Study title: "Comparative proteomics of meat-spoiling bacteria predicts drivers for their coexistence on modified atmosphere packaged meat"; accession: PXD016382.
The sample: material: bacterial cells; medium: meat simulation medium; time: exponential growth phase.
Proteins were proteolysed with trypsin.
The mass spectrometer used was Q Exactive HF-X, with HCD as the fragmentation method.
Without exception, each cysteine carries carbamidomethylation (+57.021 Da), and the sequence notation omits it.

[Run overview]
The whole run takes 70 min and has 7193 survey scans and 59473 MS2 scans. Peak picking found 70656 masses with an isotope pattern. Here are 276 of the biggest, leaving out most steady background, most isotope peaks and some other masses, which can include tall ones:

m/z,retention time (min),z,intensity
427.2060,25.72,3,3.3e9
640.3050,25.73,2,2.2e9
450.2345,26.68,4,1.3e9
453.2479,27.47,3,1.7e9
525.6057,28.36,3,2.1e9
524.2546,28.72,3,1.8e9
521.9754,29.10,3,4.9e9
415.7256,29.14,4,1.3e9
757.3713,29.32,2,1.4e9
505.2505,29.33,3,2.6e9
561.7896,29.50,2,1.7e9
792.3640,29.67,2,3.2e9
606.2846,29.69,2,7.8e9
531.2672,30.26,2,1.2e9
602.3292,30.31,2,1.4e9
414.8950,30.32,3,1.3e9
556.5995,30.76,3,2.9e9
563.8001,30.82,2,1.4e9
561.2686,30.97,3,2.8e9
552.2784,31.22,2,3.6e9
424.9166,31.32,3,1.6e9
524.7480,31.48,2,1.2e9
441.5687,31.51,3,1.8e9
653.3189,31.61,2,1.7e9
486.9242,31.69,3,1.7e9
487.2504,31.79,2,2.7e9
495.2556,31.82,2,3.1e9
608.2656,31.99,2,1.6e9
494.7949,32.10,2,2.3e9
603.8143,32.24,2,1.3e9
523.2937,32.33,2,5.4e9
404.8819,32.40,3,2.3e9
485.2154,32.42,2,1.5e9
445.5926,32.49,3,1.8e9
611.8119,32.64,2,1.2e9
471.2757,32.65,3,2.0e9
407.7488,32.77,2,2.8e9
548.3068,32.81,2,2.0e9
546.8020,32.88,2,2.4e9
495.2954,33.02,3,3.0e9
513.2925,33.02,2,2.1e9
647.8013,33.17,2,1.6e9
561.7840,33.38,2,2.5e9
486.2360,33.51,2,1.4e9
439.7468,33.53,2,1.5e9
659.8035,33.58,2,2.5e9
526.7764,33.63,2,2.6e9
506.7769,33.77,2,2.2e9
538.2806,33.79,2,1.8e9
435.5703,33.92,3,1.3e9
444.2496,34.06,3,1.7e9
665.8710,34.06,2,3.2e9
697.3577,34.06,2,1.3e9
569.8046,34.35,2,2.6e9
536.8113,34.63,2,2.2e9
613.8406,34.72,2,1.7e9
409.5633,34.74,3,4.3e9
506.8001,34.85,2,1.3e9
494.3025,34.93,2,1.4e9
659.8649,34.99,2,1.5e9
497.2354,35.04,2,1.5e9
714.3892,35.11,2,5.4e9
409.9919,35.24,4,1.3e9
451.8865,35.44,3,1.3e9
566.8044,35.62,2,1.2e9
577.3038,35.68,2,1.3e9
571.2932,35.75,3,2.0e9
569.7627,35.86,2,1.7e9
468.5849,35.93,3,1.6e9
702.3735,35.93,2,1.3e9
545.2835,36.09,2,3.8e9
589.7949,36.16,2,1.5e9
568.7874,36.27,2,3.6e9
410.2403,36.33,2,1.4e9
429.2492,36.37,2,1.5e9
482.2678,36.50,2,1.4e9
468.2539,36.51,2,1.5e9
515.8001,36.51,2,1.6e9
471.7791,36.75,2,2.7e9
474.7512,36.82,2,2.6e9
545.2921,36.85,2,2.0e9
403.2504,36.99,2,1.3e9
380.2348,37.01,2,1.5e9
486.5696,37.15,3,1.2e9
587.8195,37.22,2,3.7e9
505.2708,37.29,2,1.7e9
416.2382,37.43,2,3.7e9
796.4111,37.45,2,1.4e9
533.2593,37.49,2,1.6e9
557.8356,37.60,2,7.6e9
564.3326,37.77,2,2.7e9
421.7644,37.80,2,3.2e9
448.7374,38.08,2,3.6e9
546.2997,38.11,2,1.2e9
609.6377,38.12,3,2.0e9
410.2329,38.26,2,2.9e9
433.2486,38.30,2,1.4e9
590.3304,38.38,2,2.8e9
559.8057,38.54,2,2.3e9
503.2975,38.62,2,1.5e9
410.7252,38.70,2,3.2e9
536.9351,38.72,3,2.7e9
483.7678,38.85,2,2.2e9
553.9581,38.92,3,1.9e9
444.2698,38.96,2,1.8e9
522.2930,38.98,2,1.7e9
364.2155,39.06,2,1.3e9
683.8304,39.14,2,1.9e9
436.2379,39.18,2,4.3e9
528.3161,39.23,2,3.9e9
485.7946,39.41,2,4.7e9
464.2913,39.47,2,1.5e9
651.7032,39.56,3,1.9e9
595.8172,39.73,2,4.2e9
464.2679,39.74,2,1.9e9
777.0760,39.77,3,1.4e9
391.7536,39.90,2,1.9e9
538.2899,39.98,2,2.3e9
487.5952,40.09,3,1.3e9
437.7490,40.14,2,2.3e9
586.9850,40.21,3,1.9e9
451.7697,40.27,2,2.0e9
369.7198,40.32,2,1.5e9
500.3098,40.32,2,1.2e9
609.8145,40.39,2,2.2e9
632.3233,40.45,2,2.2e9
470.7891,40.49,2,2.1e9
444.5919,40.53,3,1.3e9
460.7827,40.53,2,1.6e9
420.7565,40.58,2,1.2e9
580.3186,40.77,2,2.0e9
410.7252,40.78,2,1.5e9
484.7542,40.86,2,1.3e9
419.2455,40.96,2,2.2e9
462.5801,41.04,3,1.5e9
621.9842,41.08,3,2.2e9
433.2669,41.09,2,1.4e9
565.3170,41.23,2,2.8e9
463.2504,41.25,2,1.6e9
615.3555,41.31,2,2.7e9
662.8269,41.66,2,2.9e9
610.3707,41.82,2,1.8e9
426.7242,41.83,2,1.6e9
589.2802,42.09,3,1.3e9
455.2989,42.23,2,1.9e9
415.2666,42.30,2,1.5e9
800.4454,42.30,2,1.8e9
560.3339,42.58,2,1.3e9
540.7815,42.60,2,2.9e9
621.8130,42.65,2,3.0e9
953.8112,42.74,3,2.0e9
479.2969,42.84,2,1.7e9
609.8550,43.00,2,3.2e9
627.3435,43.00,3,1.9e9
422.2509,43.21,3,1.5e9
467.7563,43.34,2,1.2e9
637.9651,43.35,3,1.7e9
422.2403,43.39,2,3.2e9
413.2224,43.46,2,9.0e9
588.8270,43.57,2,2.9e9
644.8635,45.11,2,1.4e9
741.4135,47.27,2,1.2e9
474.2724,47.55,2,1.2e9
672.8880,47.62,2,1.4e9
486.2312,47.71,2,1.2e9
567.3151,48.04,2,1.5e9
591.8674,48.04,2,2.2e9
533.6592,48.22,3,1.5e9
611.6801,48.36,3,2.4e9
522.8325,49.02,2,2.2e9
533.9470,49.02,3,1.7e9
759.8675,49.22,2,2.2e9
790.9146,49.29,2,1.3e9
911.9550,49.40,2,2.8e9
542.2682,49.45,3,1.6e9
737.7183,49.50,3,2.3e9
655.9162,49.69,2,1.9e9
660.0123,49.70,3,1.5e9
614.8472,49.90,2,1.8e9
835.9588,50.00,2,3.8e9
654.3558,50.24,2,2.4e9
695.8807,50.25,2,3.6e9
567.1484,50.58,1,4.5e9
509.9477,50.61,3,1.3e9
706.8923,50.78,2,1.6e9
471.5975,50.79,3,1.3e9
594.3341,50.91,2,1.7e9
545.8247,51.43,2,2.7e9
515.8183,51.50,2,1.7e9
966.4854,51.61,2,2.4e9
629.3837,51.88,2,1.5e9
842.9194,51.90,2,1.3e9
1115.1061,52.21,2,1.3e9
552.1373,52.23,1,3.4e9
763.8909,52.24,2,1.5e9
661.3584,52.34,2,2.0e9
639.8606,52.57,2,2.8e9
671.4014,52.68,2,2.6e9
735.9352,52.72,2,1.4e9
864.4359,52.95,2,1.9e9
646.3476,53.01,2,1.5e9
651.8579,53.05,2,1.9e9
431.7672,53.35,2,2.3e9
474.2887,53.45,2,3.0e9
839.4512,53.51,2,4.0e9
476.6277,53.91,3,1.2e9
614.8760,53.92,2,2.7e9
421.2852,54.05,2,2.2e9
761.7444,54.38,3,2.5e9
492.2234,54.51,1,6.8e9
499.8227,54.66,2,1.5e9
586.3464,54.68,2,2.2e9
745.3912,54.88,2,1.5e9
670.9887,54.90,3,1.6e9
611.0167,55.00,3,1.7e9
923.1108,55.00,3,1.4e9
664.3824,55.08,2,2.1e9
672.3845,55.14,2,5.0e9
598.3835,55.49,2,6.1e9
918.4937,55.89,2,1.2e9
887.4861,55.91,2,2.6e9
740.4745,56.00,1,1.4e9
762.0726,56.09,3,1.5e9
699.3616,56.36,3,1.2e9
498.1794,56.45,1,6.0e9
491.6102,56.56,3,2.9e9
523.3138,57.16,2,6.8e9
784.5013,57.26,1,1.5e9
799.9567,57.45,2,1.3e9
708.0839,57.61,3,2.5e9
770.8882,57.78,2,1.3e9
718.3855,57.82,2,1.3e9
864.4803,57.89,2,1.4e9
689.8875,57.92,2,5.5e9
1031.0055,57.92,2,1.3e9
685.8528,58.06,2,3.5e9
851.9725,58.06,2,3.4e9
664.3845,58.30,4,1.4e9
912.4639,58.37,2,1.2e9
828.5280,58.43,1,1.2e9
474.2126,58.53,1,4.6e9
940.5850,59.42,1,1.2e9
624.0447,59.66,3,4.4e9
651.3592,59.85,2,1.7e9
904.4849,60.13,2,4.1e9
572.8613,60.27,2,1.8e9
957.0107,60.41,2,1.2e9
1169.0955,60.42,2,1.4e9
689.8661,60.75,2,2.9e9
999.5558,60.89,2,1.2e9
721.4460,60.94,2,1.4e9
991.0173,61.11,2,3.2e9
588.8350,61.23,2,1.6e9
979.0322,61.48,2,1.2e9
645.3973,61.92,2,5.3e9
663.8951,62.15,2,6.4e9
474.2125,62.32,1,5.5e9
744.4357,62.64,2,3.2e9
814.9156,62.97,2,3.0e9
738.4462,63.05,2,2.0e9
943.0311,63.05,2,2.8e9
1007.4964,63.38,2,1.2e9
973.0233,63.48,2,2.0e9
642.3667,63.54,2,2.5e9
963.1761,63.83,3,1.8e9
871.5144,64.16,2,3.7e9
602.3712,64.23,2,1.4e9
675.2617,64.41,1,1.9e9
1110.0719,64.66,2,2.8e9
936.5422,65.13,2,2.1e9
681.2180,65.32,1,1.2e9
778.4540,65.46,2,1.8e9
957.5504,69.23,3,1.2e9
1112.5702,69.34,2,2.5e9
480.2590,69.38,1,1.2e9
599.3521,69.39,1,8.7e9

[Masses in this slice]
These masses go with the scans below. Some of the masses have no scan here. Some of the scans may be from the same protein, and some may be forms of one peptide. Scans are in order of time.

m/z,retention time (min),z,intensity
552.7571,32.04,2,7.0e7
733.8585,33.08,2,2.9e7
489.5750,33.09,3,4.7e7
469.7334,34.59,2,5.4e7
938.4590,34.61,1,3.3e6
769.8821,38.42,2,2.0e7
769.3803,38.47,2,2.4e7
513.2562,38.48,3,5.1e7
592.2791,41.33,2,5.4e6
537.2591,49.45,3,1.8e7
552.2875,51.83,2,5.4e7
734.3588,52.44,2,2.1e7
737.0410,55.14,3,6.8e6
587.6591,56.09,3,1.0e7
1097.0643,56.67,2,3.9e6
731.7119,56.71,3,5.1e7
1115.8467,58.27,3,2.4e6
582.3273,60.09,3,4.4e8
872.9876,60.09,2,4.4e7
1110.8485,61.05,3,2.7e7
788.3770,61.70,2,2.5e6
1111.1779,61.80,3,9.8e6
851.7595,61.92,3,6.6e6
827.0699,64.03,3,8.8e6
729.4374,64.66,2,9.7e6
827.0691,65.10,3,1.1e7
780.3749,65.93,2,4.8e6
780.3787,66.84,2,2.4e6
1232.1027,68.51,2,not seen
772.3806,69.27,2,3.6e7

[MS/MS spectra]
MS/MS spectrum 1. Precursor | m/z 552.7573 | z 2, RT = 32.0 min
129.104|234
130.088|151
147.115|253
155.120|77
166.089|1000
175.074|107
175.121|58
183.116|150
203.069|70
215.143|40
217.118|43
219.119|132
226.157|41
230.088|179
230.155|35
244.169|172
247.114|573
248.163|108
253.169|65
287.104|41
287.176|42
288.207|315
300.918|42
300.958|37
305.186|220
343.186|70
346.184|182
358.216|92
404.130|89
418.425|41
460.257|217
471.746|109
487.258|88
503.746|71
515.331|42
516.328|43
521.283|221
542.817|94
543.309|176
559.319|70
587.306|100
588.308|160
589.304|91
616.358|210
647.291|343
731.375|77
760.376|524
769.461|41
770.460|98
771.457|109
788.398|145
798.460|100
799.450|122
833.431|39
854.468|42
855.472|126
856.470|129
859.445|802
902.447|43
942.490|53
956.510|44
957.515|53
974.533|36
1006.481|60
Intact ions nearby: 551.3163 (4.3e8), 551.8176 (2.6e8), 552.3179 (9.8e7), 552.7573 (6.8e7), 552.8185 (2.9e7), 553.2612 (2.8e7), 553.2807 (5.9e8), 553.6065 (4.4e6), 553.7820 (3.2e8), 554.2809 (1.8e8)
Assignment: DSNGDGVGDLR
Probability: 0.90
Alternatives: none in contention
Identified fragments: 175.121 -> y1, 288.207 -> y2, 460.257 -> y4, 559.319 -> y5, 616.358 -> y6, 731.375 -> y7, 788.398 -> y8, 902.447 -> y9, 203.069 -> b2, 175.074 -> a2
Probably mixed in: VM(ox)VICENPK/2 at m/z 553.28, with 147.115 -> y1, 244.169 -> y2, 247.114 -> b2, 346.184 -> b3, 358.216 -> y3, 487.258 -> y4, 647.291 -> y5, 760.376 -> y6, 859.445 -> y7, 1006.481 -> y8

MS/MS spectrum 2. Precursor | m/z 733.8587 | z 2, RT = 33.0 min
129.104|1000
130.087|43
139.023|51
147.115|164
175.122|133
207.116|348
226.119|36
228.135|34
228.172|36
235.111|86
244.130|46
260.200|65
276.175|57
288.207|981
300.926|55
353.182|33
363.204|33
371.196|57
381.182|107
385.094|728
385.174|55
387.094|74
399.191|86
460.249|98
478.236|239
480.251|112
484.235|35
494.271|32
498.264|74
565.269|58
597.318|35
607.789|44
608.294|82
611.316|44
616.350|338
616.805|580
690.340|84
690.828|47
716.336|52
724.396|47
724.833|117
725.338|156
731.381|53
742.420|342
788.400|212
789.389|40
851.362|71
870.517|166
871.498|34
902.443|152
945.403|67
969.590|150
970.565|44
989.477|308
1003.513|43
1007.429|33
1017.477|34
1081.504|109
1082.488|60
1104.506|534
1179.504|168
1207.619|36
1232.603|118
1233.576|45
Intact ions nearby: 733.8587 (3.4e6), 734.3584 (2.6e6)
Relative to scan 1, this peptide measures about 362.20 Da heavier. The peaks in common include scan 1's y1, y2, y6, y7, y8 and y9. Moved by the same mass: that scan's b2 to 565.269 (b5 here).
Assignment: SFKDSNGDGVGDLR
Probability: 0.99
Alternatives: none in contention
Identified fragments: 175.122 -> y1, 288.207 -> y2, 616.350 -> y6, 731.381 -> y7, 788.400 -> y8, 902.443 -> y9, 989.477 -> y10, 1104.506 -> y11, 1232.603 -> y12, 616.805 -> y12 2+, 690.340 -> y13 2+, 235.111 -> b2, 363.204 -> b3, 478.236 -> b4, 565.269 -> b5, 851.362 -> b8, 1179.504 -> b12, 608.294 -> y12-NH3 2+, 207.116 -> a2, 725.338 -> parent-NH3 2+, 244.130 -> KD internal, 276.175 -> FK internal

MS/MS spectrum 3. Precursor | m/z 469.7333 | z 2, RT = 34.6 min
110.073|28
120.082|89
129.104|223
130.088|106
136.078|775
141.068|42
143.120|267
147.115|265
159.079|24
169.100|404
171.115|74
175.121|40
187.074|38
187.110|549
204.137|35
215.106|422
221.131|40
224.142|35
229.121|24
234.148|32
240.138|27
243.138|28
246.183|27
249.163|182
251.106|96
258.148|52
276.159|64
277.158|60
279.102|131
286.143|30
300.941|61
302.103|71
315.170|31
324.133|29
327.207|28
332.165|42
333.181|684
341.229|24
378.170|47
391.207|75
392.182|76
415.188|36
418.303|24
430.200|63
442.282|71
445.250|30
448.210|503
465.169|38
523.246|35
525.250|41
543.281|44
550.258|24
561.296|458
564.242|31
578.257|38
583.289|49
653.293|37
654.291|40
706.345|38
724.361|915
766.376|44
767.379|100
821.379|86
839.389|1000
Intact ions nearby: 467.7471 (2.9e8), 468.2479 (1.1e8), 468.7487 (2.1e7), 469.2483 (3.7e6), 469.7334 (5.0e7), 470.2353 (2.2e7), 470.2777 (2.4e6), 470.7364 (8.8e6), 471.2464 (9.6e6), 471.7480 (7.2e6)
Assignment: VDYLDGEK
Probability: 0.99
Alternatives: none in contention
Identified fragments: 147.115 -> y1, 276.159 -> y2, 333.181 -> y3, 448.210 -> y4, 561.296 -> y5, 724.361 -> y6, 839.389 -> y7, 215.106 -> b2, 378.170 -> b3, 129.104 -> y1-H2O, 130.088 -> y1-NH3, 258.148 -> y2-H2O, 315.170 -> y3-H2O, 430.200 -> y4-H2O, 543.281 -> y5-H2O, 706.345 -> y6-H2O, 821.379 -> y7-H2O, 187.110 -> a2, 159.079 -> GE-CO internal, 187.074 -> GE internal, 229.121 -> LD internal, 249.163 -> YL-CO internal, 251.106 -> DY-CO internal, 277.158 -> YL internal, 279.102 -> DY internal, 286.143 -> LDG internal, 302.103 -> DGE internal, 415.188 -> LDGE internal, 136.078 -> imm(Y)

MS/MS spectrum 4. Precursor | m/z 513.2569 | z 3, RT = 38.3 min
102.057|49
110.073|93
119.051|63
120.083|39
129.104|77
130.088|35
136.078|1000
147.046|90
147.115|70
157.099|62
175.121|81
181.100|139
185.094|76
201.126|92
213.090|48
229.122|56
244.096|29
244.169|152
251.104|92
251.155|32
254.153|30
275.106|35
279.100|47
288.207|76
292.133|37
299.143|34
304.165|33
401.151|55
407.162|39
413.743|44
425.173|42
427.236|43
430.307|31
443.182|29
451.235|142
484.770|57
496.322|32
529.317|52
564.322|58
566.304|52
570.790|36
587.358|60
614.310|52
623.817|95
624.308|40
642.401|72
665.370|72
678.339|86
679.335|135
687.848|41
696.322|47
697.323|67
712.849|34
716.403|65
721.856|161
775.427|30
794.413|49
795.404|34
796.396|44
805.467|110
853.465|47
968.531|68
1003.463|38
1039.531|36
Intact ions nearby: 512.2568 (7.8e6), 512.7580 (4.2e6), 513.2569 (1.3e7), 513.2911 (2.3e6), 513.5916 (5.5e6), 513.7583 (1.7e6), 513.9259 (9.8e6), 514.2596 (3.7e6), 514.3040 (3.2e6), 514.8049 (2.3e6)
Assignment: YQDYYYIREPK
Probability: 0.99
Alternatives: none in contention
Identified fragments: 147.115 -> y1, 244.169 -> y2, 529.317 -> y4, 642.401 -> y5, 805.467 -> y6, 968.531 -> y7, 484.770 -> y7 2+, 566.304 -> y8 2+, 623.817 -> y9 2+, 687.848 -> y10 2+, 292.133 -> b2, 407.162 -> b3, 696.322 -> b10 2+, 129.104 -> y1-H2O, 130.088 -> y1-NH3, 679.335 -> y10-NH3 2+, 275.106 -> b2-NH3, 244.096 -> QD internal, 251.104 -> DY-CO internal, 279.100 -> DY internal, 102.057 -> imm(E), 136.078 -> imm(Y)
Probably mixed in: ETETIFER/2 at m/z 512.76, with 175.121 -> y1, 304.165 -> y2, 451.235 -> y3, 564.322 -> y4, 665.370 -> y5, 794.413 -> y6

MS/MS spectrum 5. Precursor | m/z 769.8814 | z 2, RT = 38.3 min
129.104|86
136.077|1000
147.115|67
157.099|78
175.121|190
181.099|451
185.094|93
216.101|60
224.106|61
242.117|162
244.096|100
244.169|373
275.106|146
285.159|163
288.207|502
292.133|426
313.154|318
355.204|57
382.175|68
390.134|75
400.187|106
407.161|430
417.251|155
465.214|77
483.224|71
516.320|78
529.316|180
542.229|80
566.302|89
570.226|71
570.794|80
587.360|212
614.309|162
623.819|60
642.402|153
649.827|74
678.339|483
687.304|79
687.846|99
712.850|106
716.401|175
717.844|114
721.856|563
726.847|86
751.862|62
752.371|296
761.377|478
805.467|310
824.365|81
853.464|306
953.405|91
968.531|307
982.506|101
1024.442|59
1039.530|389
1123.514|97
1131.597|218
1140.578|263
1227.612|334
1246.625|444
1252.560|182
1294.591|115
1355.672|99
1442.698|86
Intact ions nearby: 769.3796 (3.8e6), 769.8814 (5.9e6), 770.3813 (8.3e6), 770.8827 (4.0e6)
Assignment: YQDYYYIREPK at M+1
Probability: 0.99
Alternatives: none in contention
Identified fragments: 147.115 -> y1, 244.169 -> y2, 529.316 -> y4, 642.402 -> y5, 805.467 -> y6, 968.531 -> y7, 1131.597 -> y8, 566.302 -> y8 2+, 1246.625 -> y9, 623.819 -> y9 2+, 687.846 -> y10 2+, 292.133 -> b2, 407.161 -> b3, 570.226 -> b4, 1294.591 -> b9, 129.104 -> y1-H2O, 355.204 -> y3-H2O, 275.106 -> b2-NH3, 390.134 -> b3-NH3, 542.229 -> a4, 136.077 -> imm(Y)

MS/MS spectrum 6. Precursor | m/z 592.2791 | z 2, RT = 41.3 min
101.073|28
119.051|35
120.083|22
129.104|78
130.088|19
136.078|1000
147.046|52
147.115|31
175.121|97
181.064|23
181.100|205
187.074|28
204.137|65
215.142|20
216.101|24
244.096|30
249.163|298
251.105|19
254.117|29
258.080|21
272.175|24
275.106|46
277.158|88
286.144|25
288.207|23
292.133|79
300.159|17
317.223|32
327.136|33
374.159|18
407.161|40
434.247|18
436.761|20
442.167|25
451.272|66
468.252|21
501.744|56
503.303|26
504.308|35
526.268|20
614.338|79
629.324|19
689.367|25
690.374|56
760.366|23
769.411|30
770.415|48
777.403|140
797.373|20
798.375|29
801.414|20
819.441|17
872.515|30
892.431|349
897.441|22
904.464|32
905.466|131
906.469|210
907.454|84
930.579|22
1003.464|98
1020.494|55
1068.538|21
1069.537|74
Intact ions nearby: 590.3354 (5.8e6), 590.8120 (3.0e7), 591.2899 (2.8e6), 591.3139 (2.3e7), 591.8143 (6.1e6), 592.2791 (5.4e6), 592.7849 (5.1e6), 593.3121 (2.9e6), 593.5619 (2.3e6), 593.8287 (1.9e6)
Compared with scan 4, the neutral mass is about 354.21 Da lighter. The peaks in common include scan 4's b2 and b3. Shifted by that mass: that scan's y6 to 451.272 (y3 here), y7 to 614.338 (y4 here).
Assignment: YQDYYYIR
Probability: 0.85
Alternatives: anything else - 0.15
Identified fragments: 175.121 -> y1, 288.207 -> y2, 451.272 -> y3, 614.338 -> y4, 777.403 -> y5, 892.431 -> y6, 1020.494 -> y7, 292.133 -> b2, 407.161 -> b3, 434.247 -> y3-NH3, 1003.464 -> y7-NH3, 501.744 -> y7-H2O 2+, 275.106 -> b2-NH3, 216.101 -> QD-CO internal, 244.096 -> QD internal, 249.163 -> YI-CO internal, 277.158 -> YI internal, 327.136 -> YY internal, 442.167 -> DYY internal, 101.073 -> imm(Q), 136.078 -> imm(Y)

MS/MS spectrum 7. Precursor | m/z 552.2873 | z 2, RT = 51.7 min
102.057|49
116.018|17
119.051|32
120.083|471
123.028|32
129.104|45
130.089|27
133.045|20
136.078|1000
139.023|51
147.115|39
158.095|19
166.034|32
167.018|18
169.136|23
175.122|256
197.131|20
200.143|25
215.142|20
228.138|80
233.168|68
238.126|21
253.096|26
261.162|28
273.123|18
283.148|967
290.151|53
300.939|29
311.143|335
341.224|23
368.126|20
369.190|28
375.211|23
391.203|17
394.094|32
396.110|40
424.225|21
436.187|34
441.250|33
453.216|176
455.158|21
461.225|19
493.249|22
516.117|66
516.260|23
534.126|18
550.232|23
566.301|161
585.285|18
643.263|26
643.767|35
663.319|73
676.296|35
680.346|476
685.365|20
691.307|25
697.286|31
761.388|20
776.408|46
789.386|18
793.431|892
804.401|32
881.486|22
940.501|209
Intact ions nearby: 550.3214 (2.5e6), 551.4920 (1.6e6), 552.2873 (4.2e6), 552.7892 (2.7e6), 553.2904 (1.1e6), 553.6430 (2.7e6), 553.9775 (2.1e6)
Assignment: YFLNLYDR
Probability: 0.99
Alternatives: none in contention
Identified fragments: 175.122 -> y1, 290.151 -> y2, 453.216 -> y3, 566.301 -> y4, 680.346 -> y5, 793.431 -> y6, 940.501 -> y7, 311.143 -> b2, 424.225 -> b3, 158.095 -> y1-NH3, 273.123 -> y2-NH3, 436.187 -> y3-NH3, 663.319 -> y5-NH3, 776.408 -> y6-NH3, 283.148 -> a2, 200.143 -> LN-CO internal, 228.138 -> LN internal, 233.168 -> FL-CO internal, 261.162 -> FL internal, 341.224 -> LNL internal, 375.211 -> FLN internal, 391.203 -> NLY internal, 120.083 -> imm(F), 136.078 -> imm(Y)

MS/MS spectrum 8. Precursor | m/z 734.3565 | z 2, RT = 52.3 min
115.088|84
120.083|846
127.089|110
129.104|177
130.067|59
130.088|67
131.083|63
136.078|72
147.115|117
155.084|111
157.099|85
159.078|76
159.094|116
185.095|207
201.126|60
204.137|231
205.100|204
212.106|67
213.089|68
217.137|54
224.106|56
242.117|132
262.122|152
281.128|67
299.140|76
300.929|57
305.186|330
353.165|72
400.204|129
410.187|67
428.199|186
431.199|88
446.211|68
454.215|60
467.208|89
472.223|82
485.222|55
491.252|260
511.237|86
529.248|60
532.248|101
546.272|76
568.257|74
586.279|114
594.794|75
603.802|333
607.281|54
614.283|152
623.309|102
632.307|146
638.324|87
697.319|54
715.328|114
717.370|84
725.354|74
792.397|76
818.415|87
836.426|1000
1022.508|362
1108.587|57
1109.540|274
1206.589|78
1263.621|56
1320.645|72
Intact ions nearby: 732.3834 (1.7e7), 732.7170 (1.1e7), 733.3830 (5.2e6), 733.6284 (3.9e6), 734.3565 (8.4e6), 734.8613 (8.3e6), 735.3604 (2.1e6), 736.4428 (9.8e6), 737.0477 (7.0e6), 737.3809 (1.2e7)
Assignment: FGGPSWTPFGETGK
Probability: 0.99
Alternatives: none in contention
Identified fragments: 147.115 -> y1, 204.137 -> y2, 305.186 -> y3, 491.252 -> y5, 638.324 -> y6, 836.426 -> y8, 1022.508 -> y9, 1109.540 -> y10, 1206.589 -> y11, 603.802 -> y11 2+, 1263.621 -> y12, 632.307 -> y12 2+, 1320.645 -> y13, 205.100 -> b2, 262.122 -> b3, 446.211 -> b5, 129.104 -> y1-H2O, 130.088 -> y1-NH3, 717.370 -> y7-H2O, 818.415 -> y8-H2O, 546.272 -> y10-H2O 2+, 594.794 -> y11-H2O 2+, 623.309 -> y12-H2O 2+, 428.199 -> b5-H2O, 614.283 -> b6-H2O, 715.328 -> b7-H2O, 725.354 -> parent-H2O 2+, 127.089 -> GP-CO internal, 131.083 -> TG-CO internal, 155.084 -> GP internal, 157.099 -> PS-CO internal, 159.078 -> TG internal, 185.095 -> PS internal, 212.106 -> GGP internal, 224.106 -> GPS-H2O internal, 242.117 -> GPS internal, 299.140 -> GGPS internal, 431.199 -> PFGE internal, 472.223 -> PSWT internal, 532.248 -> PFGET internal, 120.083 -> imm(F), 159.094 -> imm(W)

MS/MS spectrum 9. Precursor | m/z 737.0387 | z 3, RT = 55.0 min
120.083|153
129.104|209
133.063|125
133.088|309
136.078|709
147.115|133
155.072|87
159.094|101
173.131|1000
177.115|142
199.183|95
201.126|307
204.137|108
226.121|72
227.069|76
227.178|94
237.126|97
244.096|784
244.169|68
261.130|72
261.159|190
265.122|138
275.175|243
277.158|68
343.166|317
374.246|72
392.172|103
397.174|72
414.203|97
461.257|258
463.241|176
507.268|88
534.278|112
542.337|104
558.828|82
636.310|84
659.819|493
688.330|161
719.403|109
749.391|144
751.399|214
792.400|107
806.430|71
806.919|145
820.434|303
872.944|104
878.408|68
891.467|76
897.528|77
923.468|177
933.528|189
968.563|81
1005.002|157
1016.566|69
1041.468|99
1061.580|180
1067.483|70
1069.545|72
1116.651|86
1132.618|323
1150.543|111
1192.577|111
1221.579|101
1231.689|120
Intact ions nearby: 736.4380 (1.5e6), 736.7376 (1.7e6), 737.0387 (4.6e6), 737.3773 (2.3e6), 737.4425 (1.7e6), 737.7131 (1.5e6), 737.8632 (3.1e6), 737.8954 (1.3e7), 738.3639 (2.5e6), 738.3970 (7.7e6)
Assignment: SLYTDQPIVHEYLM(ox)ELNK
Probability: 0.90
Alternatives: none in contention
Identified fragments: 147.115 -> y1, 261.159 -> y2, 374.246 -> y3, 1192.577 -> y9, 751.399 -> y12 2+, 872.944 -> y14 2+, 923.468 -> y15 2+, 1005.002 -> y16 2+, 201.126 -> b2, 129.104 -> y1-H2O, 719.403 -> y12-CH4SO 2+, 806.430 -> y13-H2O 2+, 806.919 -> y13-NH3 2+, 891.467 -> y15-CH4SO 2+, 173.131 -> a2, 136.078 -> imm(Y)

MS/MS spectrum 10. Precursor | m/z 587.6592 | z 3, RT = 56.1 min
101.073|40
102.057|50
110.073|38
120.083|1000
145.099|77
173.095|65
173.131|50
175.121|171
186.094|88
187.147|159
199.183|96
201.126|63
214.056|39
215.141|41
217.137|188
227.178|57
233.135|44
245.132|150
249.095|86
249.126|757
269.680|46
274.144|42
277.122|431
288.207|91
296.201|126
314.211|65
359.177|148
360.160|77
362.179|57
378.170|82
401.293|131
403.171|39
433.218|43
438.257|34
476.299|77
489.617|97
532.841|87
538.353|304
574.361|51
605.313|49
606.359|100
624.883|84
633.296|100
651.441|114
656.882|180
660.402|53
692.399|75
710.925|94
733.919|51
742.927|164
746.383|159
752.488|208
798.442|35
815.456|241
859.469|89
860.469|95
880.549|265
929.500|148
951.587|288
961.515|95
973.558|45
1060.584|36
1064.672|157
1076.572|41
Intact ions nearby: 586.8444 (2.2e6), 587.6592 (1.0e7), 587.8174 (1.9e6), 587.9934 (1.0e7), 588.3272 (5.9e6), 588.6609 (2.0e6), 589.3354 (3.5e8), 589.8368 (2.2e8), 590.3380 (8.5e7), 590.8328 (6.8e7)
Assignment: FETATM(ox)LAQTIHLLR
Probability: 0.99
Alternatives: none in contention
Identified fragments: 175.121 -> y1, 288.207 -> y2, 401.293 -> y3, 538.353 -> y4, 269.680 -> y4 2+, 651.441 -> y5, 752.488 -> y6, 880.549 -> y7, 951.587 -> y8, 476.299 -> y8 2+, 1064.672 -> y9, 532.841 -> y9 2+, 606.359 -> y10 2+, 656.882 -> y11 2+, 692.399 -> y12 2+, 742.927 -> y13 2+, 277.122 -> b2, 378.170 -> b3, 574.361 -> y10-CH4SO 2+, 624.883 -> y11-CH4SO 2+, 660.402 -> y12-CH4SO 2+, 710.925 -> y13-CH4SO 2+, 733.919 -> y13-H2O 2+, 798.442 -> y14-H2O 2+, 360.160 -> b3-H2O, 633.296 -> b6-CH4SO, 746.383 -> b7-CH4SO, 249.126 -> a2, 145.099 -> TA-CO internal, 173.095 -> TA internal, 187.147 -> TI-CO internal, 199.183 -> LL-CO internal, 215.141 -> TI internal, 227.178 -> LL internal, 249.095 -> TM(ox) internal, 274.144 -> TAT internal, 362.179 -> TM(ox)L internal, 433.218 -> ATM(ox)L internal, 101.073 -> imm(Q), 102.057 -> imm(E), 110.073 -> imm(H), 120.083 -> imm(F)

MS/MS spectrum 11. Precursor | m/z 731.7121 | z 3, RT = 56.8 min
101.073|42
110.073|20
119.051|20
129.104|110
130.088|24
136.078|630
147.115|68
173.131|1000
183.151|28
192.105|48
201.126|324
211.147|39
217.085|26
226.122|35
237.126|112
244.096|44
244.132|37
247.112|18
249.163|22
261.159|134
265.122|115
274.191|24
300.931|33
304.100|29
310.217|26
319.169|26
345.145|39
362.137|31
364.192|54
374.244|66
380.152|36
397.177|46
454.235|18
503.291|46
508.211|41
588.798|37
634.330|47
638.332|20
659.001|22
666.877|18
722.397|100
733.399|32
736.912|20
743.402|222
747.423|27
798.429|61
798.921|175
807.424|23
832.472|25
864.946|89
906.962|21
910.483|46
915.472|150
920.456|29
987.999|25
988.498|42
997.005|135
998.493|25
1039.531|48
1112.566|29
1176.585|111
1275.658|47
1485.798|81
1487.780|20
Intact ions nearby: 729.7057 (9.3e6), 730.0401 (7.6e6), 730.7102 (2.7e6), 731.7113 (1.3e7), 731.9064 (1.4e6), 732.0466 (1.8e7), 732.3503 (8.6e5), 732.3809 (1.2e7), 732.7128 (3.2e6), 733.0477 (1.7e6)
Compared with scan 9, the neutral mass is about 15.98 Da lighter. Recurring here: scan 9's b2, y1, y2 and y3. Shifted by that mass, divided by the ion's charge: that scan's y9 to 1176.585, y12 2+ to 743.402, y14 2+ to 864.946, y15 2+ to 915.472, y16 2+ to 997.005.
Assignment: SLYTDQPIVHEYLMELNK
Probability: 0.99
Alternatives: none in contention
Identified fragments: 147.115 -> y1, 261.159 -> y2, 374.244 -> y3, 503.291 -> y4, 634.330 -> y5, 747.423 -> y6, 910.483 -> y7, 1039.531 -> y8, 1176.585 -> y9, 588.798 -> y9 2+, 1275.658 -> y10, 638.332 -> y10 2+, 1485.798 -> y12, 743.402 -> y12 2+, 864.946 -> y14 2+, 915.472 -> y15 2+, 997.005 -> y16 2+, 201.126 -> b2, 364.192 -> b3, 129.104 -> y1-H2O, 130.088 -> y1-NH3, 244.132 -> y2-NH3, 798.429 -> y13-H2O 2+, 798.921 -> y13-NH3 2+, 906.962 -> y15-NH3 2+, 987.999 -> y16-H2O 2+, 988.498 -> y16-NH3 2+, 173.131 -> a2, 183.151 -> PI-CO internal, 211.147 -> PI internal, 217.085 -> TD internal, 226.122 -> QP internal, 237.126 -> YT-CO internal, 244.096 -> DQ internal, 247.112 -> YT-H2O internal, 265.122 -> YT internal, 310.217 -> PIV internal, 345.145 -> TDQ internal, 362.137 -> YTD-H2O internal, 380.152 -> YTD internal, 454.235 -> DQPI internal, 508.211 -> YTDQ internal, 101.073 -> imm(Q), 110.073 -> imm(H), 136.078 -> imm(Y)

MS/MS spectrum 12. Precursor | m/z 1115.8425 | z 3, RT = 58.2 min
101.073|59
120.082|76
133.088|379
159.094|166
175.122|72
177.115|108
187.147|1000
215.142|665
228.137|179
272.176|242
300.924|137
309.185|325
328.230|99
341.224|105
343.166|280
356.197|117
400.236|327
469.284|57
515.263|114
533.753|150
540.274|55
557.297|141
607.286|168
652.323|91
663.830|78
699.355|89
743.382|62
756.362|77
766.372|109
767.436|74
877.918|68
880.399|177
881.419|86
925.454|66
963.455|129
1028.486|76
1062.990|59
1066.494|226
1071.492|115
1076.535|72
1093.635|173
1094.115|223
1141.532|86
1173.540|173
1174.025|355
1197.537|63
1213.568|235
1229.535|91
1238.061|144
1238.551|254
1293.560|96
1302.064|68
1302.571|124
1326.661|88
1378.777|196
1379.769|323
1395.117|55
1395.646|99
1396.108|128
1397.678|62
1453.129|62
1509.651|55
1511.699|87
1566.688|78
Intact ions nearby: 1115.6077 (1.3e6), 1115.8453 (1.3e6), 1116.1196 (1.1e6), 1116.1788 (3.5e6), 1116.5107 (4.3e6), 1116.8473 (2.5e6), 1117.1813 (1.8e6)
Assignment: TILNDWQEGM(ox)SEGNGWNALFWNNHDQPR
Probability: 0.99
Alternatives: none in contention
Identified fragments: 175.122 -> y1, 272.176 -> y2, 400.236 -> y3, 515.263 -> y4, 652.323 -> y5, 766.372 -> y6, 880.399 -> y7, 1066.494 -> y8, 533.753 -> y8 2+, 1213.568 -> y9, 607.286 -> y9 2+, 1326.661 -> y10, 663.830 -> y10 2+, 1397.678 -> y11, 699.355 -> y11 2+, 756.362 -> y12 2+, 877.918 -> y14 2+, 963.455 -> y16 2+, 1071.492 -> y18 2+, 1173.540 -> y20 2+, 1238.061 -> y21 2+, 1302.064 -> y22 2+, 1395.117 -> y23 2+, 1509.651 -> y25 2+, 215.142 -> b2, 328.230 -> b3, 557.297 -> b5, 743.382 -> b6, 1062.990 -> y18-NH3 2+, 1229.535 -> y21-NH3 2+, 1293.560 -> y22-NH3 2+, 540.274 -> b5-NH3, 187.147 -> a2, 228.137 -> LN internal, 341.224 -> ILN internal, 343.166 -> LND internal, 101.073 -> imm(Q), 120.082 -> imm(F), 159.094 -> imm(W), 1302.571 -> y22 2+ isotope

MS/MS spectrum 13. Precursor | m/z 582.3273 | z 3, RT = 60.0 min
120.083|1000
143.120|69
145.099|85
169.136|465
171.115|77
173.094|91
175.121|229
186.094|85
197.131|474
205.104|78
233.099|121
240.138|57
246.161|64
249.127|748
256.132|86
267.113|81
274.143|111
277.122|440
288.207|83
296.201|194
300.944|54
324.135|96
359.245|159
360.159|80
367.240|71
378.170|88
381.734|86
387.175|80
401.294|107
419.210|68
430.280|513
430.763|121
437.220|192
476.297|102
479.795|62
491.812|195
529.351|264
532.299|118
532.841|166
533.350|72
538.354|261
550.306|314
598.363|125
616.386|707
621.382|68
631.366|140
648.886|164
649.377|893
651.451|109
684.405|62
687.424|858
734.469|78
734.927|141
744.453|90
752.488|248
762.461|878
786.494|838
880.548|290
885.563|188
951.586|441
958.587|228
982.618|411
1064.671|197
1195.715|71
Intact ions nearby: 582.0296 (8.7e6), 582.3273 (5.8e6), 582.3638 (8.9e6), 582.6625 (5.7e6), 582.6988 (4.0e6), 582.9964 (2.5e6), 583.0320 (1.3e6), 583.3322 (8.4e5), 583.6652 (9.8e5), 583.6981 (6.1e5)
Against scan 10, this peptide measures about 16.00 Da lighter. Recurring here: that scan's y3, y4, y6, y7, y8, y8 2+, y9 and y9 2+. Shifted by that mass, divided by the ion's charge: that scan's y10 2+ to 598.363, y11 2+ to 648.886, y12 2+ to 684.405, y13 2+ to 734.927.
Assignment: FETATMLAQTIHLLR
Probability: 0.99
Alternatives: none in contention
Identified fragments: 175.121 -> y1, 288.207 -> y2, 401.294 -> y3, 538.354 -> y4, 752.488 -> y6, 880.548 -> y7, 951.586 -> y8, 476.297 -> y8 2+, 1064.671 -> y9, 532.841 -> y9 2+, 1195.715 -> y10, 598.363 -> y10 2+, 648.886 -> y11 2+, 684.405 -> y12 2+, 734.927 -> y13 2+, 277.122 -> b2, 378.170 -> b3, 360.159 -> b3-H2O, 249.127 -> a2, 256.132 -> TAT-H2O internal, 274.143 -> TAT internal, 120.083 -> imm(F)
Probably mixed in: EHGIIVIPVVASVALAR/3 at m/z 582.03, with 246.161 -> y2, 267.113 -> b2, 324.135 -> b3, 359.245 -> y3, 430.280 -> y4, 437.220 -> b4, 529.351 -> y5, 550.306 -> b5, 616.386 -> y6, 649.377 -> b6, 687.424 -> y7, 762.461 -> b7, 786.494 -> y8, 885.563 -> y9, 958.587 -> b9, 982.618 -> y10

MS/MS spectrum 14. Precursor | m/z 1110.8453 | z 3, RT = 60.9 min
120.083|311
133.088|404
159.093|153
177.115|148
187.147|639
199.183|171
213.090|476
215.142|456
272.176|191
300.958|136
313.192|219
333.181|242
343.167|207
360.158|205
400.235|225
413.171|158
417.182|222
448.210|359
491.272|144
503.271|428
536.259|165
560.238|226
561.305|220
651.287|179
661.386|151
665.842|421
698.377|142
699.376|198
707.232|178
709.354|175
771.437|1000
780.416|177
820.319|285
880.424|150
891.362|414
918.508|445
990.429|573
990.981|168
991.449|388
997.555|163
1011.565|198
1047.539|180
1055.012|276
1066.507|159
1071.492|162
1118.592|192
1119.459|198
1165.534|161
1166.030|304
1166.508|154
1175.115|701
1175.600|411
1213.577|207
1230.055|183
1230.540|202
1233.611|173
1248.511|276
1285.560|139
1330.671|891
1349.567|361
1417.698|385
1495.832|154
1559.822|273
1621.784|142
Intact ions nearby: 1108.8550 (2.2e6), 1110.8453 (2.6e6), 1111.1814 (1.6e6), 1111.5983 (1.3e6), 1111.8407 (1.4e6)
Assignment: TILN(deam)DWQEGMSEGNGWNALFWNNHDQPR
Probability: 0.35
Alternatives: TILNDWQEGMSEGNGWNALFWNNHDQPR at M+1 - 0.15; anything else - 0.50
Identified fragments (top candidate): 272.176 -> y2, 400.235 -> y3, 880.424 -> y7, 1066.507 -> y8, 1213.577 -> y9, 1071.492 -> y18 2+, 1165.534 -> y20 2+, 1230.055 -> y21 2+, 215.142 -> b2, 1285.560 -> y22-NH3 2+, 187.147 -> a2, 120.083 -> imm(F), 159.093 -> imm(W), 1166.030 -> y20 2+ isotope

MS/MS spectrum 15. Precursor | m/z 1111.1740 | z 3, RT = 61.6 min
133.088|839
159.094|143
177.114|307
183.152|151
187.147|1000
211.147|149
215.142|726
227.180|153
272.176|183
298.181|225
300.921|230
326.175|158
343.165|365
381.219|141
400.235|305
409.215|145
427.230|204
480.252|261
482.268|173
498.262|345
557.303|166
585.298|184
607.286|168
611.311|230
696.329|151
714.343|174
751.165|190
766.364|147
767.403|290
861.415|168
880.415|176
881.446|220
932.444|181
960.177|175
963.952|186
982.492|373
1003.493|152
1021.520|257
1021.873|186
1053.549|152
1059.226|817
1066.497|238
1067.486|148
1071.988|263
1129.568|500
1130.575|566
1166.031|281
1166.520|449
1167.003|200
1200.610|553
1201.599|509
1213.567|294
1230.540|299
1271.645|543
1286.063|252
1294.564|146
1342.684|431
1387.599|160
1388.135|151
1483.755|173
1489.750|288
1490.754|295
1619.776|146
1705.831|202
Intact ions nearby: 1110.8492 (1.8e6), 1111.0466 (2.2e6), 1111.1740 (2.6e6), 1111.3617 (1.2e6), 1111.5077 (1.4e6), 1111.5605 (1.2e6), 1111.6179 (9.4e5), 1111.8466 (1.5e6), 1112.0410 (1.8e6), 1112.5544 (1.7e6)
Assignment: NILNDWQTGM(ox)SEGDGWNALFWNNHDQPR
Probability: 0.90
Alternatives: none in contention
Identified fragments: 272.176 -> y2, 400.235 -> y3, 766.364 -> y6, 880.415 -> y7, 1066.497 -> y8, 1213.567 -> y9, 607.286 -> y9 2+, 963.952 -> y16 2+, 1071.988 -> y18 2+, 159.094 -> imm(W)
Probably mixed in: ETLTASEFAAAFTNGVETAYK/2 at m/z 1111.05, with 381.219 -> y3, 482.268 -> y4, 611.311 -> y5, 767.403 -> y7, 881.446 -> y8, 982.492 -> y9, 1129.568 -> y10, 1200.610 -> y11, 1271.645 -> y12, 1342.684 -> y13, 1489.750 -> y14, 1705.831 -> y16

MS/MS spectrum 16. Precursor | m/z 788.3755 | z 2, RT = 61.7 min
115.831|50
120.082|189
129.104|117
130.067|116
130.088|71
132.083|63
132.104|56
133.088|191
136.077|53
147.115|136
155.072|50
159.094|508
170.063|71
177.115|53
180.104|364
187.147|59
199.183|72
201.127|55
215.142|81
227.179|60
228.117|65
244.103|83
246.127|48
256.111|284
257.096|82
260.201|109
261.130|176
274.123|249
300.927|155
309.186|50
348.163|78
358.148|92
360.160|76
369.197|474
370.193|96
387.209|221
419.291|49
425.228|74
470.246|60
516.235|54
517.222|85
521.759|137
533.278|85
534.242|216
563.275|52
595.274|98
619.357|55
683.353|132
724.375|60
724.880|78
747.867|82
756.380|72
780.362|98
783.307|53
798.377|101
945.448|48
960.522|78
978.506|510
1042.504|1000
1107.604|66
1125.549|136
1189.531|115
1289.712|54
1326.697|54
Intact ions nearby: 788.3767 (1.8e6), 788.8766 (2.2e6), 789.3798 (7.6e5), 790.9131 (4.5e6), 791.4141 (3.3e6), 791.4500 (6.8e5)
Assignment: WSLM(ox)PFDFM(ox)ELK
Probability: 0.99
Alternatives: none in contention
Identified fragments: 147.115 -> y1, 260.201 -> y2, 683.353 -> y5, 798.377 -> y6, 945.448 -> y7, 1042.504 -> y8, 521.759 -> y8 2+, 1189.531 -> y9, 595.274 -> y9 2+, 274.123 -> b2, 387.209 -> b3, 534.242 -> b4, 129.104 -> y1-H2O, 130.088 -> y1-NH3, 619.357 -> y5-CH4SO, 780.362 -> y6-H2O, 978.506 -> y8-CH4SO, 1125.549 -> y9-CH4SO, 563.275 -> y9-CH4SO 2+, 256.111 -> b2-H2O, 369.197 -> b3-H2O, 470.246 -> b4-CH4SO, 516.235 -> b4-H2O, 246.127 -> a2, 756.380 -> parent-CH4SO 2+, 201.127 -> SL internal, 261.130 -> LM(ox) internal, 348.163 -> SLM(ox) internal, 360.160 -> PFD internal, 783.307 -> PFDFM(ox)E internal, 120.082 -> imm(F), 159.094 -> imm(W)

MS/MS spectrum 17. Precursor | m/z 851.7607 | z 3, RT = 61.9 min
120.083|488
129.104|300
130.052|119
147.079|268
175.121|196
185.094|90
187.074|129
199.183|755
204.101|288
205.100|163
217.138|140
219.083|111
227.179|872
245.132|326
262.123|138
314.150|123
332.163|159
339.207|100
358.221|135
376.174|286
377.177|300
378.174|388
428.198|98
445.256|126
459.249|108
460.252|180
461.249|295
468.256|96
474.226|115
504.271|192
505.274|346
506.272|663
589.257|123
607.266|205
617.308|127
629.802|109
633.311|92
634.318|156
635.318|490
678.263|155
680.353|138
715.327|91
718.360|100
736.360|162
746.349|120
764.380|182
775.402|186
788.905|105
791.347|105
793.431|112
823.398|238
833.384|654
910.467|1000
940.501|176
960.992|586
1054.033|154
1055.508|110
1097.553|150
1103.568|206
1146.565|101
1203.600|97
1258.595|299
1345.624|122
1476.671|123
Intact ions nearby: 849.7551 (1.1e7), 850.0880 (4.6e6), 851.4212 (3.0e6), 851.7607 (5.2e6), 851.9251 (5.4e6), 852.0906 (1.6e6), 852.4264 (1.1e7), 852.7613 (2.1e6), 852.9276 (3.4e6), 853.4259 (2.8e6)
Assignment: FGGPSWTPFGETGKYFLNLYDR at M+1
Probability: 0.90
Alternatives: none in contention
Identified fragments: 175.121 -> y1, 680.353 -> y5, 793.431 -> y6, 940.501 -> y7, 1103.568 -> y8, 910.467 -> y15 2+, 960.992 -> y16 2+, 1054.033 -> y17 2+, 1097.553 -> y18 2+, 205.100 -> b2, 262.123 -> b3, 332.163 -> y5-NH3 2+, 428.198 -> b5-H2O, 715.327 -> b7-H2O, 120.083 -> imm(F)

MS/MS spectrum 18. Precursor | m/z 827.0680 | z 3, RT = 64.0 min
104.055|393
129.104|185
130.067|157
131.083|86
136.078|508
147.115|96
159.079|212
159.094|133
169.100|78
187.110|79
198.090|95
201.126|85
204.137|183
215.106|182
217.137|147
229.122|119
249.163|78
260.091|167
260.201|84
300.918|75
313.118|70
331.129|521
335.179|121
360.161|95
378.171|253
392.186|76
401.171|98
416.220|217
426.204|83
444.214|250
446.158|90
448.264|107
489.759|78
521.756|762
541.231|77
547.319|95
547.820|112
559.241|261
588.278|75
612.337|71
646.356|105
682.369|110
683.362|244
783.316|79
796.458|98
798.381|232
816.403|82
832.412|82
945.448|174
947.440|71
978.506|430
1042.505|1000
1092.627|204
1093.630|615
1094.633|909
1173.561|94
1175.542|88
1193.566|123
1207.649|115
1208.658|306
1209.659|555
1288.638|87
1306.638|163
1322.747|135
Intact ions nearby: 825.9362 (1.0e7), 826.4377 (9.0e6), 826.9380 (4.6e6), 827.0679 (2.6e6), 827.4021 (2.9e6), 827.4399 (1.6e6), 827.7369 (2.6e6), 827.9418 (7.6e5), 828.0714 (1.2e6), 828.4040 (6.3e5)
Compared with scan 16, this peptide measures about 903.45 Da heavier. Shared peaks include that scan's y1, y2, y6, y7, y8 and y8 2+.
Assignment: VDYLDGEKWSLMPFDFM(ox)ELK
Probability: 0.90
Alternatives: none in contention
Identified fragments: 147.115 -> y1, 260.201 -> y2, 798.381 -> y6, 945.448 -> y7, 1042.505 -> y8, 521.756 -> y8 2+, 215.106 -> b2, 378.171 -> b3, 1193.566 -> b10, 1306.638 -> b11, 129.104 -> y1-H2O, 978.506 -> y8-CH4SO, 489.759 -> y8-CH4SO 2+, 360.161 -> b3-H2O, 588.278 -> b5-H2O, 1175.542 -> b10-H2O, 1288.638 -> b11-H2O, 832.412 -> b14-H2O 2+, 187.110 -> a2, 392.186 -> DYL internal, 783.316 -> PFDFM(ox)E internal, 104.055 -> imm(M), 136.078 -> imm(Y), 159.094 -> imm(W)

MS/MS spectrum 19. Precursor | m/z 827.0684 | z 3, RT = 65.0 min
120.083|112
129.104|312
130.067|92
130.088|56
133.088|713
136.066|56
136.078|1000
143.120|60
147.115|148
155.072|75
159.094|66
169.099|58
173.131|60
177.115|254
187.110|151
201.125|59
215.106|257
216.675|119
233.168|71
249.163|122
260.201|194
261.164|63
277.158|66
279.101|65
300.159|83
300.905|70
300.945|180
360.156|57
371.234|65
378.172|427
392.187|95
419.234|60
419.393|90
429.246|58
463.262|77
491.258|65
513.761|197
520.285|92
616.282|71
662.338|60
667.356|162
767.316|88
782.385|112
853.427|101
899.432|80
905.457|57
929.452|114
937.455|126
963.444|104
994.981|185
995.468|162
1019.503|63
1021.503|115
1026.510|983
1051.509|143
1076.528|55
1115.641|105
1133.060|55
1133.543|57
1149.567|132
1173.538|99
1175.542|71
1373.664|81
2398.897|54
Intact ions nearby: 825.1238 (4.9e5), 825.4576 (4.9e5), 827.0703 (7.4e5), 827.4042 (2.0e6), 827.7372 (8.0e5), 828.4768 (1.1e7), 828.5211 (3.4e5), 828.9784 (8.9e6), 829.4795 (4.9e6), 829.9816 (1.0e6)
Same precursor as scan 18. A modification may sit on another residue here, which would move the fragments between the two sites. The peaks in common include scan 18's b2, b3, y1 and y2.
Assignment: VDYLDGEKWSLM(ox)PFDFMELK
Probability: 0.99
Alternatives: none in contention
Identified fragments: 147.115 -> y1, 260.201 -> y2, 520.285 -> y4, 667.356 -> y5, 782.385 -> y6, 929.452 -> y7, 1026.510 -> y8, 513.761 -> y8 2+, 1173.538 -> y9, 1373.664 -> y11, 937.455 -> y15 2+, 994.981 -> y16 2+, 1051.509 -> y17 2+, 1133.060 -> y18 2+, 215.106 -> b2, 378.172 -> b3, 491.258 -> b4, 129.104 -> y1-H2O, 130.088 -> y1-NH3, 371.234 -> y3-H2O, 905.457 -> y15-CH4SO 2+, 360.156 -> b3-H2O, 1175.542 -> b10-H2O, 187.110 -> a2, 463.262 -> a4, 173.131 -> SL-CO internal, 201.125 -> SL internal, 249.163 -> YL-CO internal, 277.158 -> YL internal, 279.101 -> DY internal, 392.187 -> DYL internal, 767.316 -> PFDFME internal, 120.083 -> imm(F), 136.078 -> imm(Y), 159.094 -> imm(W)

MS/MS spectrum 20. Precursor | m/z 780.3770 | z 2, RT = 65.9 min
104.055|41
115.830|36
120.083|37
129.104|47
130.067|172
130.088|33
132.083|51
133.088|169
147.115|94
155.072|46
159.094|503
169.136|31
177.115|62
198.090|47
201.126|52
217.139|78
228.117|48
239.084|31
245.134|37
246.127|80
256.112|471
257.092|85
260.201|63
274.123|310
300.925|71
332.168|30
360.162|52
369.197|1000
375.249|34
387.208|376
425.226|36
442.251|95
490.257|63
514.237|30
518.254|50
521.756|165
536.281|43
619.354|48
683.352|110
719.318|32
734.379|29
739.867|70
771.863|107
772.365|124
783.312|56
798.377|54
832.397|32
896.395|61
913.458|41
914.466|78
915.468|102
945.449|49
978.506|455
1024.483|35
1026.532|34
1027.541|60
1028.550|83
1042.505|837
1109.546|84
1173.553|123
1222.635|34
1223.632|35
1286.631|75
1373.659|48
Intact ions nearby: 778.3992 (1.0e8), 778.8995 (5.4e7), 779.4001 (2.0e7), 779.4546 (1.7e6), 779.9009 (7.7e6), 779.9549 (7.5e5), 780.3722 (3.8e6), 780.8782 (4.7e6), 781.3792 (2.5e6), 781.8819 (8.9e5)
Compared with scan 16, this peptide measures about 16.00 Da lighter. Recurring here: that scan's b3, y1, y2, y5, y6, y7, y8 and y8 2+. Moved by the same mass: scan 16's b4 to 518.254, y9 to 1173.553.
Assignment: WSLMPFDFM(ox)ELK
Probability: 0.99
Alternatives: none in contention
Identified fragments: 147.115 -> y1, 260.201 -> y2, 536.281 -> y4, 683.352 -> y5, 798.377 -> y6, 945.449 -> y7, 1042.505 -> y8, 521.756 -> y8 2+, 1173.553 -> y9, 1286.631 -> y10, 1373.659 -> y11, 274.123 -> b2, 387.208 -> b3, 518.254 -> b4, 1024.483 -> b8, 129.104 -> y1-H2O, 130.088 -> y1-NH3, 619.354 -> y5-CH4SO, 734.379 -> y6-CH4SO, 978.506 -> y8-CH4SO, 1109.546 -> y9-CH4SO, 1222.635 -> y10-CH4SO, 256.112 -> b2-H2O, 369.197 -> b3-H2O, 246.127 -> a2, 490.257 -> a4, 771.863 -> parent-NH3 2+, 201.126 -> SL internal, 217.139 -> LM-CO internal, 245.134 -> LM internal, 332.168 -> SLM internal, 360.162 -> PFD internal, 783.312 -> PFDFM(ox)E internal, 104.055 -> imm(M), 120.083 -> imm(F), 159.094 -> imm(W), 772.365 -> parent-NH3 2+ isotope, 1223.632 -> y10-CH4SO isotope

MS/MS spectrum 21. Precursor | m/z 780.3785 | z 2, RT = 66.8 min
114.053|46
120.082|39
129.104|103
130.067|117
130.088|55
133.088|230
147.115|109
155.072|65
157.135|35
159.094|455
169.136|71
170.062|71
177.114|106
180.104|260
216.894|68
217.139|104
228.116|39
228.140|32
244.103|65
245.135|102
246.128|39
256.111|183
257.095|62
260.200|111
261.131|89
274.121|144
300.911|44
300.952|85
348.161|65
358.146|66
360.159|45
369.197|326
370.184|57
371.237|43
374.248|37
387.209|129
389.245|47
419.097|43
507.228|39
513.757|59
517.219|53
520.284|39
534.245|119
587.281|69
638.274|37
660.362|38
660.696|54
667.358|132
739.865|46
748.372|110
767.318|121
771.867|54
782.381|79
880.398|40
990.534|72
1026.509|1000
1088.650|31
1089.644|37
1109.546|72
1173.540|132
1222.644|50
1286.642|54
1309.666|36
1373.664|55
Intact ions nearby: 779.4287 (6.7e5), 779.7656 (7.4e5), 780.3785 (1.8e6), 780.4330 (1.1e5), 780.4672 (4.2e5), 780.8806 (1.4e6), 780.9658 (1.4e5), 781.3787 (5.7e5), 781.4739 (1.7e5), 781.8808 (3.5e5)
Same precursor as scan 20. A modification may sit on another residue here, which would move the fragments between the two sites. The peaks in common include scan 20's b2, b3, y1, y2, y9, y10 and y11.
Assignment: WSLM(ox)PFDFMELK
Probability: 0.99
Alternatives: none in contention
Identified fragments: 147.115 -> y1, 260.200 -> y2, 389.245 -> y3, 520.284 -> y4, 667.358 -> y5, 782.381 -> y6, 1026.509 -> y8, 513.757 -> y8 2+, 1173.540 -> y9, 587.281 -> y9 2+, 1286.642 -> y10, 1373.664 -> y11, 274.121 -> b2, 387.209 -> b3, 534.245 -> b4, 129.104 -> y1-H2O, 130.088 -> y1-NH3, 371.237 -> y3-H2O, 1109.546 -> y9-CH4SO, 1309.666 -> y11-CH4SO, 256.111 -> b2-H2O, 369.197 -> b3-H2O, 246.128 -> a2, 748.372 -> parent-CH4SO 2+, 771.867 -> parent-NH3 2+, 261.131 -> LM(ox) internal, 348.161 -> SLM(ox) internal, 360.159 -> PFD internal, 507.228 -> PFDF internal, 638.274 -> PFDFM internal, 767.318 -> PFDFME internal, 120.082 -> imm(F), 159.094 -> imm(W)

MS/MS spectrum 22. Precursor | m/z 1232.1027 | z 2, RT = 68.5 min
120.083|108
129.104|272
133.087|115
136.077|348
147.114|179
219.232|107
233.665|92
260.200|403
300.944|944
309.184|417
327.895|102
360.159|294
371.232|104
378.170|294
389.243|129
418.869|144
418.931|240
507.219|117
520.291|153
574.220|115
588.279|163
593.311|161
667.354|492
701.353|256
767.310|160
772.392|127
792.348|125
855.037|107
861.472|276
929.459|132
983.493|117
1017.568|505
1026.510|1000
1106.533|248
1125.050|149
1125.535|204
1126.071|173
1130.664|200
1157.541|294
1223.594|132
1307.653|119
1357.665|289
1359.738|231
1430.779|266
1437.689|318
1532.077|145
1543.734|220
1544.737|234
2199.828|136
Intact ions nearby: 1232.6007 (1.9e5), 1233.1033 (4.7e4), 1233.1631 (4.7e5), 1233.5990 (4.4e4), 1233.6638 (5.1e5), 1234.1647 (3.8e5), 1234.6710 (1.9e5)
Relative to scan 18, the neutral mass is about 15.99 Da lighter. Recurring here: that scan's b3, y1 and y2. Shifted by that mass: scan 18's y7 to 929.459, y8 to 1026.510.
Assignment: VDYLDGEKWSLMPFDFMELK
Probability: 0.99
Alternatives: none in contention
Identified fragments: 147.114 -> y1, 260.200 -> y2, 389.243 -> y3, 520.291 -> y4, 667.354 -> y5, 929.459 -> y7, 1026.510 -> y8, 1157.541 -> y9, 1357.665 -> y11, 1543.734 -> y12, 1125.050 -> y18 2+, 378.170 -> b3, 792.348 -> b7, 1106.533 -> b9, 1437.689 -> b12, 129.104 -> y1-H2O, 371.232 -> y3-H2O, 360.159 -> b3-H2O, 588.279 -> b10-H2O 2+, 1223.594 -> parent-NH3 2+, 767.310 -> PFDFME internal, 120.083 -> imm(F), 136.077 -> imm(Y), 1544.737 -> y12 isotope

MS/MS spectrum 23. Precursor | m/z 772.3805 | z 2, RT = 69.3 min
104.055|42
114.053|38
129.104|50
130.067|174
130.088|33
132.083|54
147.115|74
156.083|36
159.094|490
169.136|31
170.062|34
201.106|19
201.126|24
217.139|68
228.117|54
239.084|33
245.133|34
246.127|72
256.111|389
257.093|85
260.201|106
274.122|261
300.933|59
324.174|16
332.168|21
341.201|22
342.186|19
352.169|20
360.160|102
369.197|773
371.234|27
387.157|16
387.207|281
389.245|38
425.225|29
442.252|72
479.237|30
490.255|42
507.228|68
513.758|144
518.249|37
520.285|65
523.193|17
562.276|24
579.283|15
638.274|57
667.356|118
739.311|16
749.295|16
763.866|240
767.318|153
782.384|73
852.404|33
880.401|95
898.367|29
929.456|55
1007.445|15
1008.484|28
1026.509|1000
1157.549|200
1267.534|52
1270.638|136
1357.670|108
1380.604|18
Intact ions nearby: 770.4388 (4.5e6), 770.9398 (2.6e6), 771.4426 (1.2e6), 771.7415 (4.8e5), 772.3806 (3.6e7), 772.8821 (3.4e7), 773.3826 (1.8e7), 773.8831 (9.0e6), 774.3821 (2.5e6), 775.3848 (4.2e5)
Relative to scan 20, the neutral mass is about 15.99 Da lighter. The peaks in common include that scan's b2, b3, b4, y1 and y2. Moved by the same mass: scan 20's y4 to 520.285, y5 to 667.356, y6 to 782.384, y7 to 929.456, y8 to 1026.509.
Assignment: WSLMPFDFMELK
Probability: 0.99
Alternatives: none in contention
Identified fragments: 147.115 -> y1, 260.201 -> y2, 389.245 -> y3, 520.285 -> y4, 667.356 -> y5, 782.384 -> y6, 929.456 -> y7, 1026.509 -> y8, 513.758 -> y8 2+, 1157.549 -> y9, 579.283 -> y9 2+, 1270.638 -> y10, 1357.670 -> y11, 274.122 -> b2, 387.207 -> b3, 518.249 -> b4, 129.104 -> y1-H2O, 130.088 -> y1-NH3, 371.234 -> y3-H2O, 256.111 -> b2-H2O, 369.197 -> b3-H2O, 246.127 -> a2, 490.255 -> a4, 763.866 -> parent-NH3 2+, 201.126 -> SL internal, 217.139 -> LM-CO internal, 245.133 -> LM internal, 332.168 -> SLM internal, 342.186 -> LMP internal, 360.160 -> PFD internal, 507.228 -> PFDF internal, 523.193 -> DFME internal, 638.274 -> PFDFM internal, 767.318 -> PFDFME internal, 104.055 -> imm(M), 159.094 -> imm(W)

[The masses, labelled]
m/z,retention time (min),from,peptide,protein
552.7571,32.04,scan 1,DSNGDGVGDLR,treC
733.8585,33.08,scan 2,SFKDSNGDGVGDLR,treC
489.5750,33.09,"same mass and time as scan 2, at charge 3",SFKDSNGDGVGDLR,treC
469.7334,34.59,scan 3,VDYLDGEK,treC
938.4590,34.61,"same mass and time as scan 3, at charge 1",VDYLDGEK,treC
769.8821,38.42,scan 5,YQDYYYIREPK at M+1,treC
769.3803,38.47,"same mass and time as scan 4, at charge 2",YQDYYYIREPK,treC
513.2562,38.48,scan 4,YQDYYYIREPK,treC
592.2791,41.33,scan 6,YQDYYYIR,treC
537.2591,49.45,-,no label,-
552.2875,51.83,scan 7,YFLNLYDR,treC
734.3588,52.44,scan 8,FGGPSWTPFGETGK,treC
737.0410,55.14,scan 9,SLYTDQPIVHEYLM(ox)ELNK,treC
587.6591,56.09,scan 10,FETATM(ox)LAQTIHLLR,treC
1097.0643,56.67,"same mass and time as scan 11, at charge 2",SLYTDQPIVHEYLMELNK,treC
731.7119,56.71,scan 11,SLYTDQPIVHEYLMELNK,treC
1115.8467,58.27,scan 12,TILNDWQEGM(ox)SEGNGWNALFWNNHDQPR,treC
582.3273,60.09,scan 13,FETATMLAQTIHLLR,treC
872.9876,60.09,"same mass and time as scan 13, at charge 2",FETATMLAQTIHLLR,treC
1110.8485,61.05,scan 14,TILN(deam)DWQEGMSEGNGWNALFWNNHDQPR (only a guess),"treC, if the peptide is right"
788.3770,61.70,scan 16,WSLM(ox)PFDFM(ox)ELK,treC
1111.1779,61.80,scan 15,NILNDWQTGM(ox)SEGDGWNALFWNNHDQPR,a variant or close relative of treC
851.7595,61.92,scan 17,FGGPSWTPFGETGKYFLNLYDR at M+1,treC
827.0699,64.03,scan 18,VDYLDGEKWSLMPFDFM(ox)ELK,treC
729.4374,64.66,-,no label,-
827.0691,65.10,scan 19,VDYLDGEKWSLM(ox)PFDFMELK,treC
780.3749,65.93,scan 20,WSLMPFDFM(ox)ELK,treC
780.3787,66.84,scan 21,WSLM(ox)PFDFMELK,treC
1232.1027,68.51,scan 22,VDYLDGEKWSLMPFDFMELK,treC
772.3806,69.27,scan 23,WSLMPFDFMELK,treC

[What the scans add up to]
- Scans 1, 2, 3, 4, 5, 6, 7, 8, 9, 10, 11, 12, 13, 15, 16, 17, 18, 19, 20, 21, 22 and 23: 14 peptides of Alpha,alpha-phosphotrehalase (treC, A0A7Z8D0K5) or of its close relatives. Scan 14 may belong here too.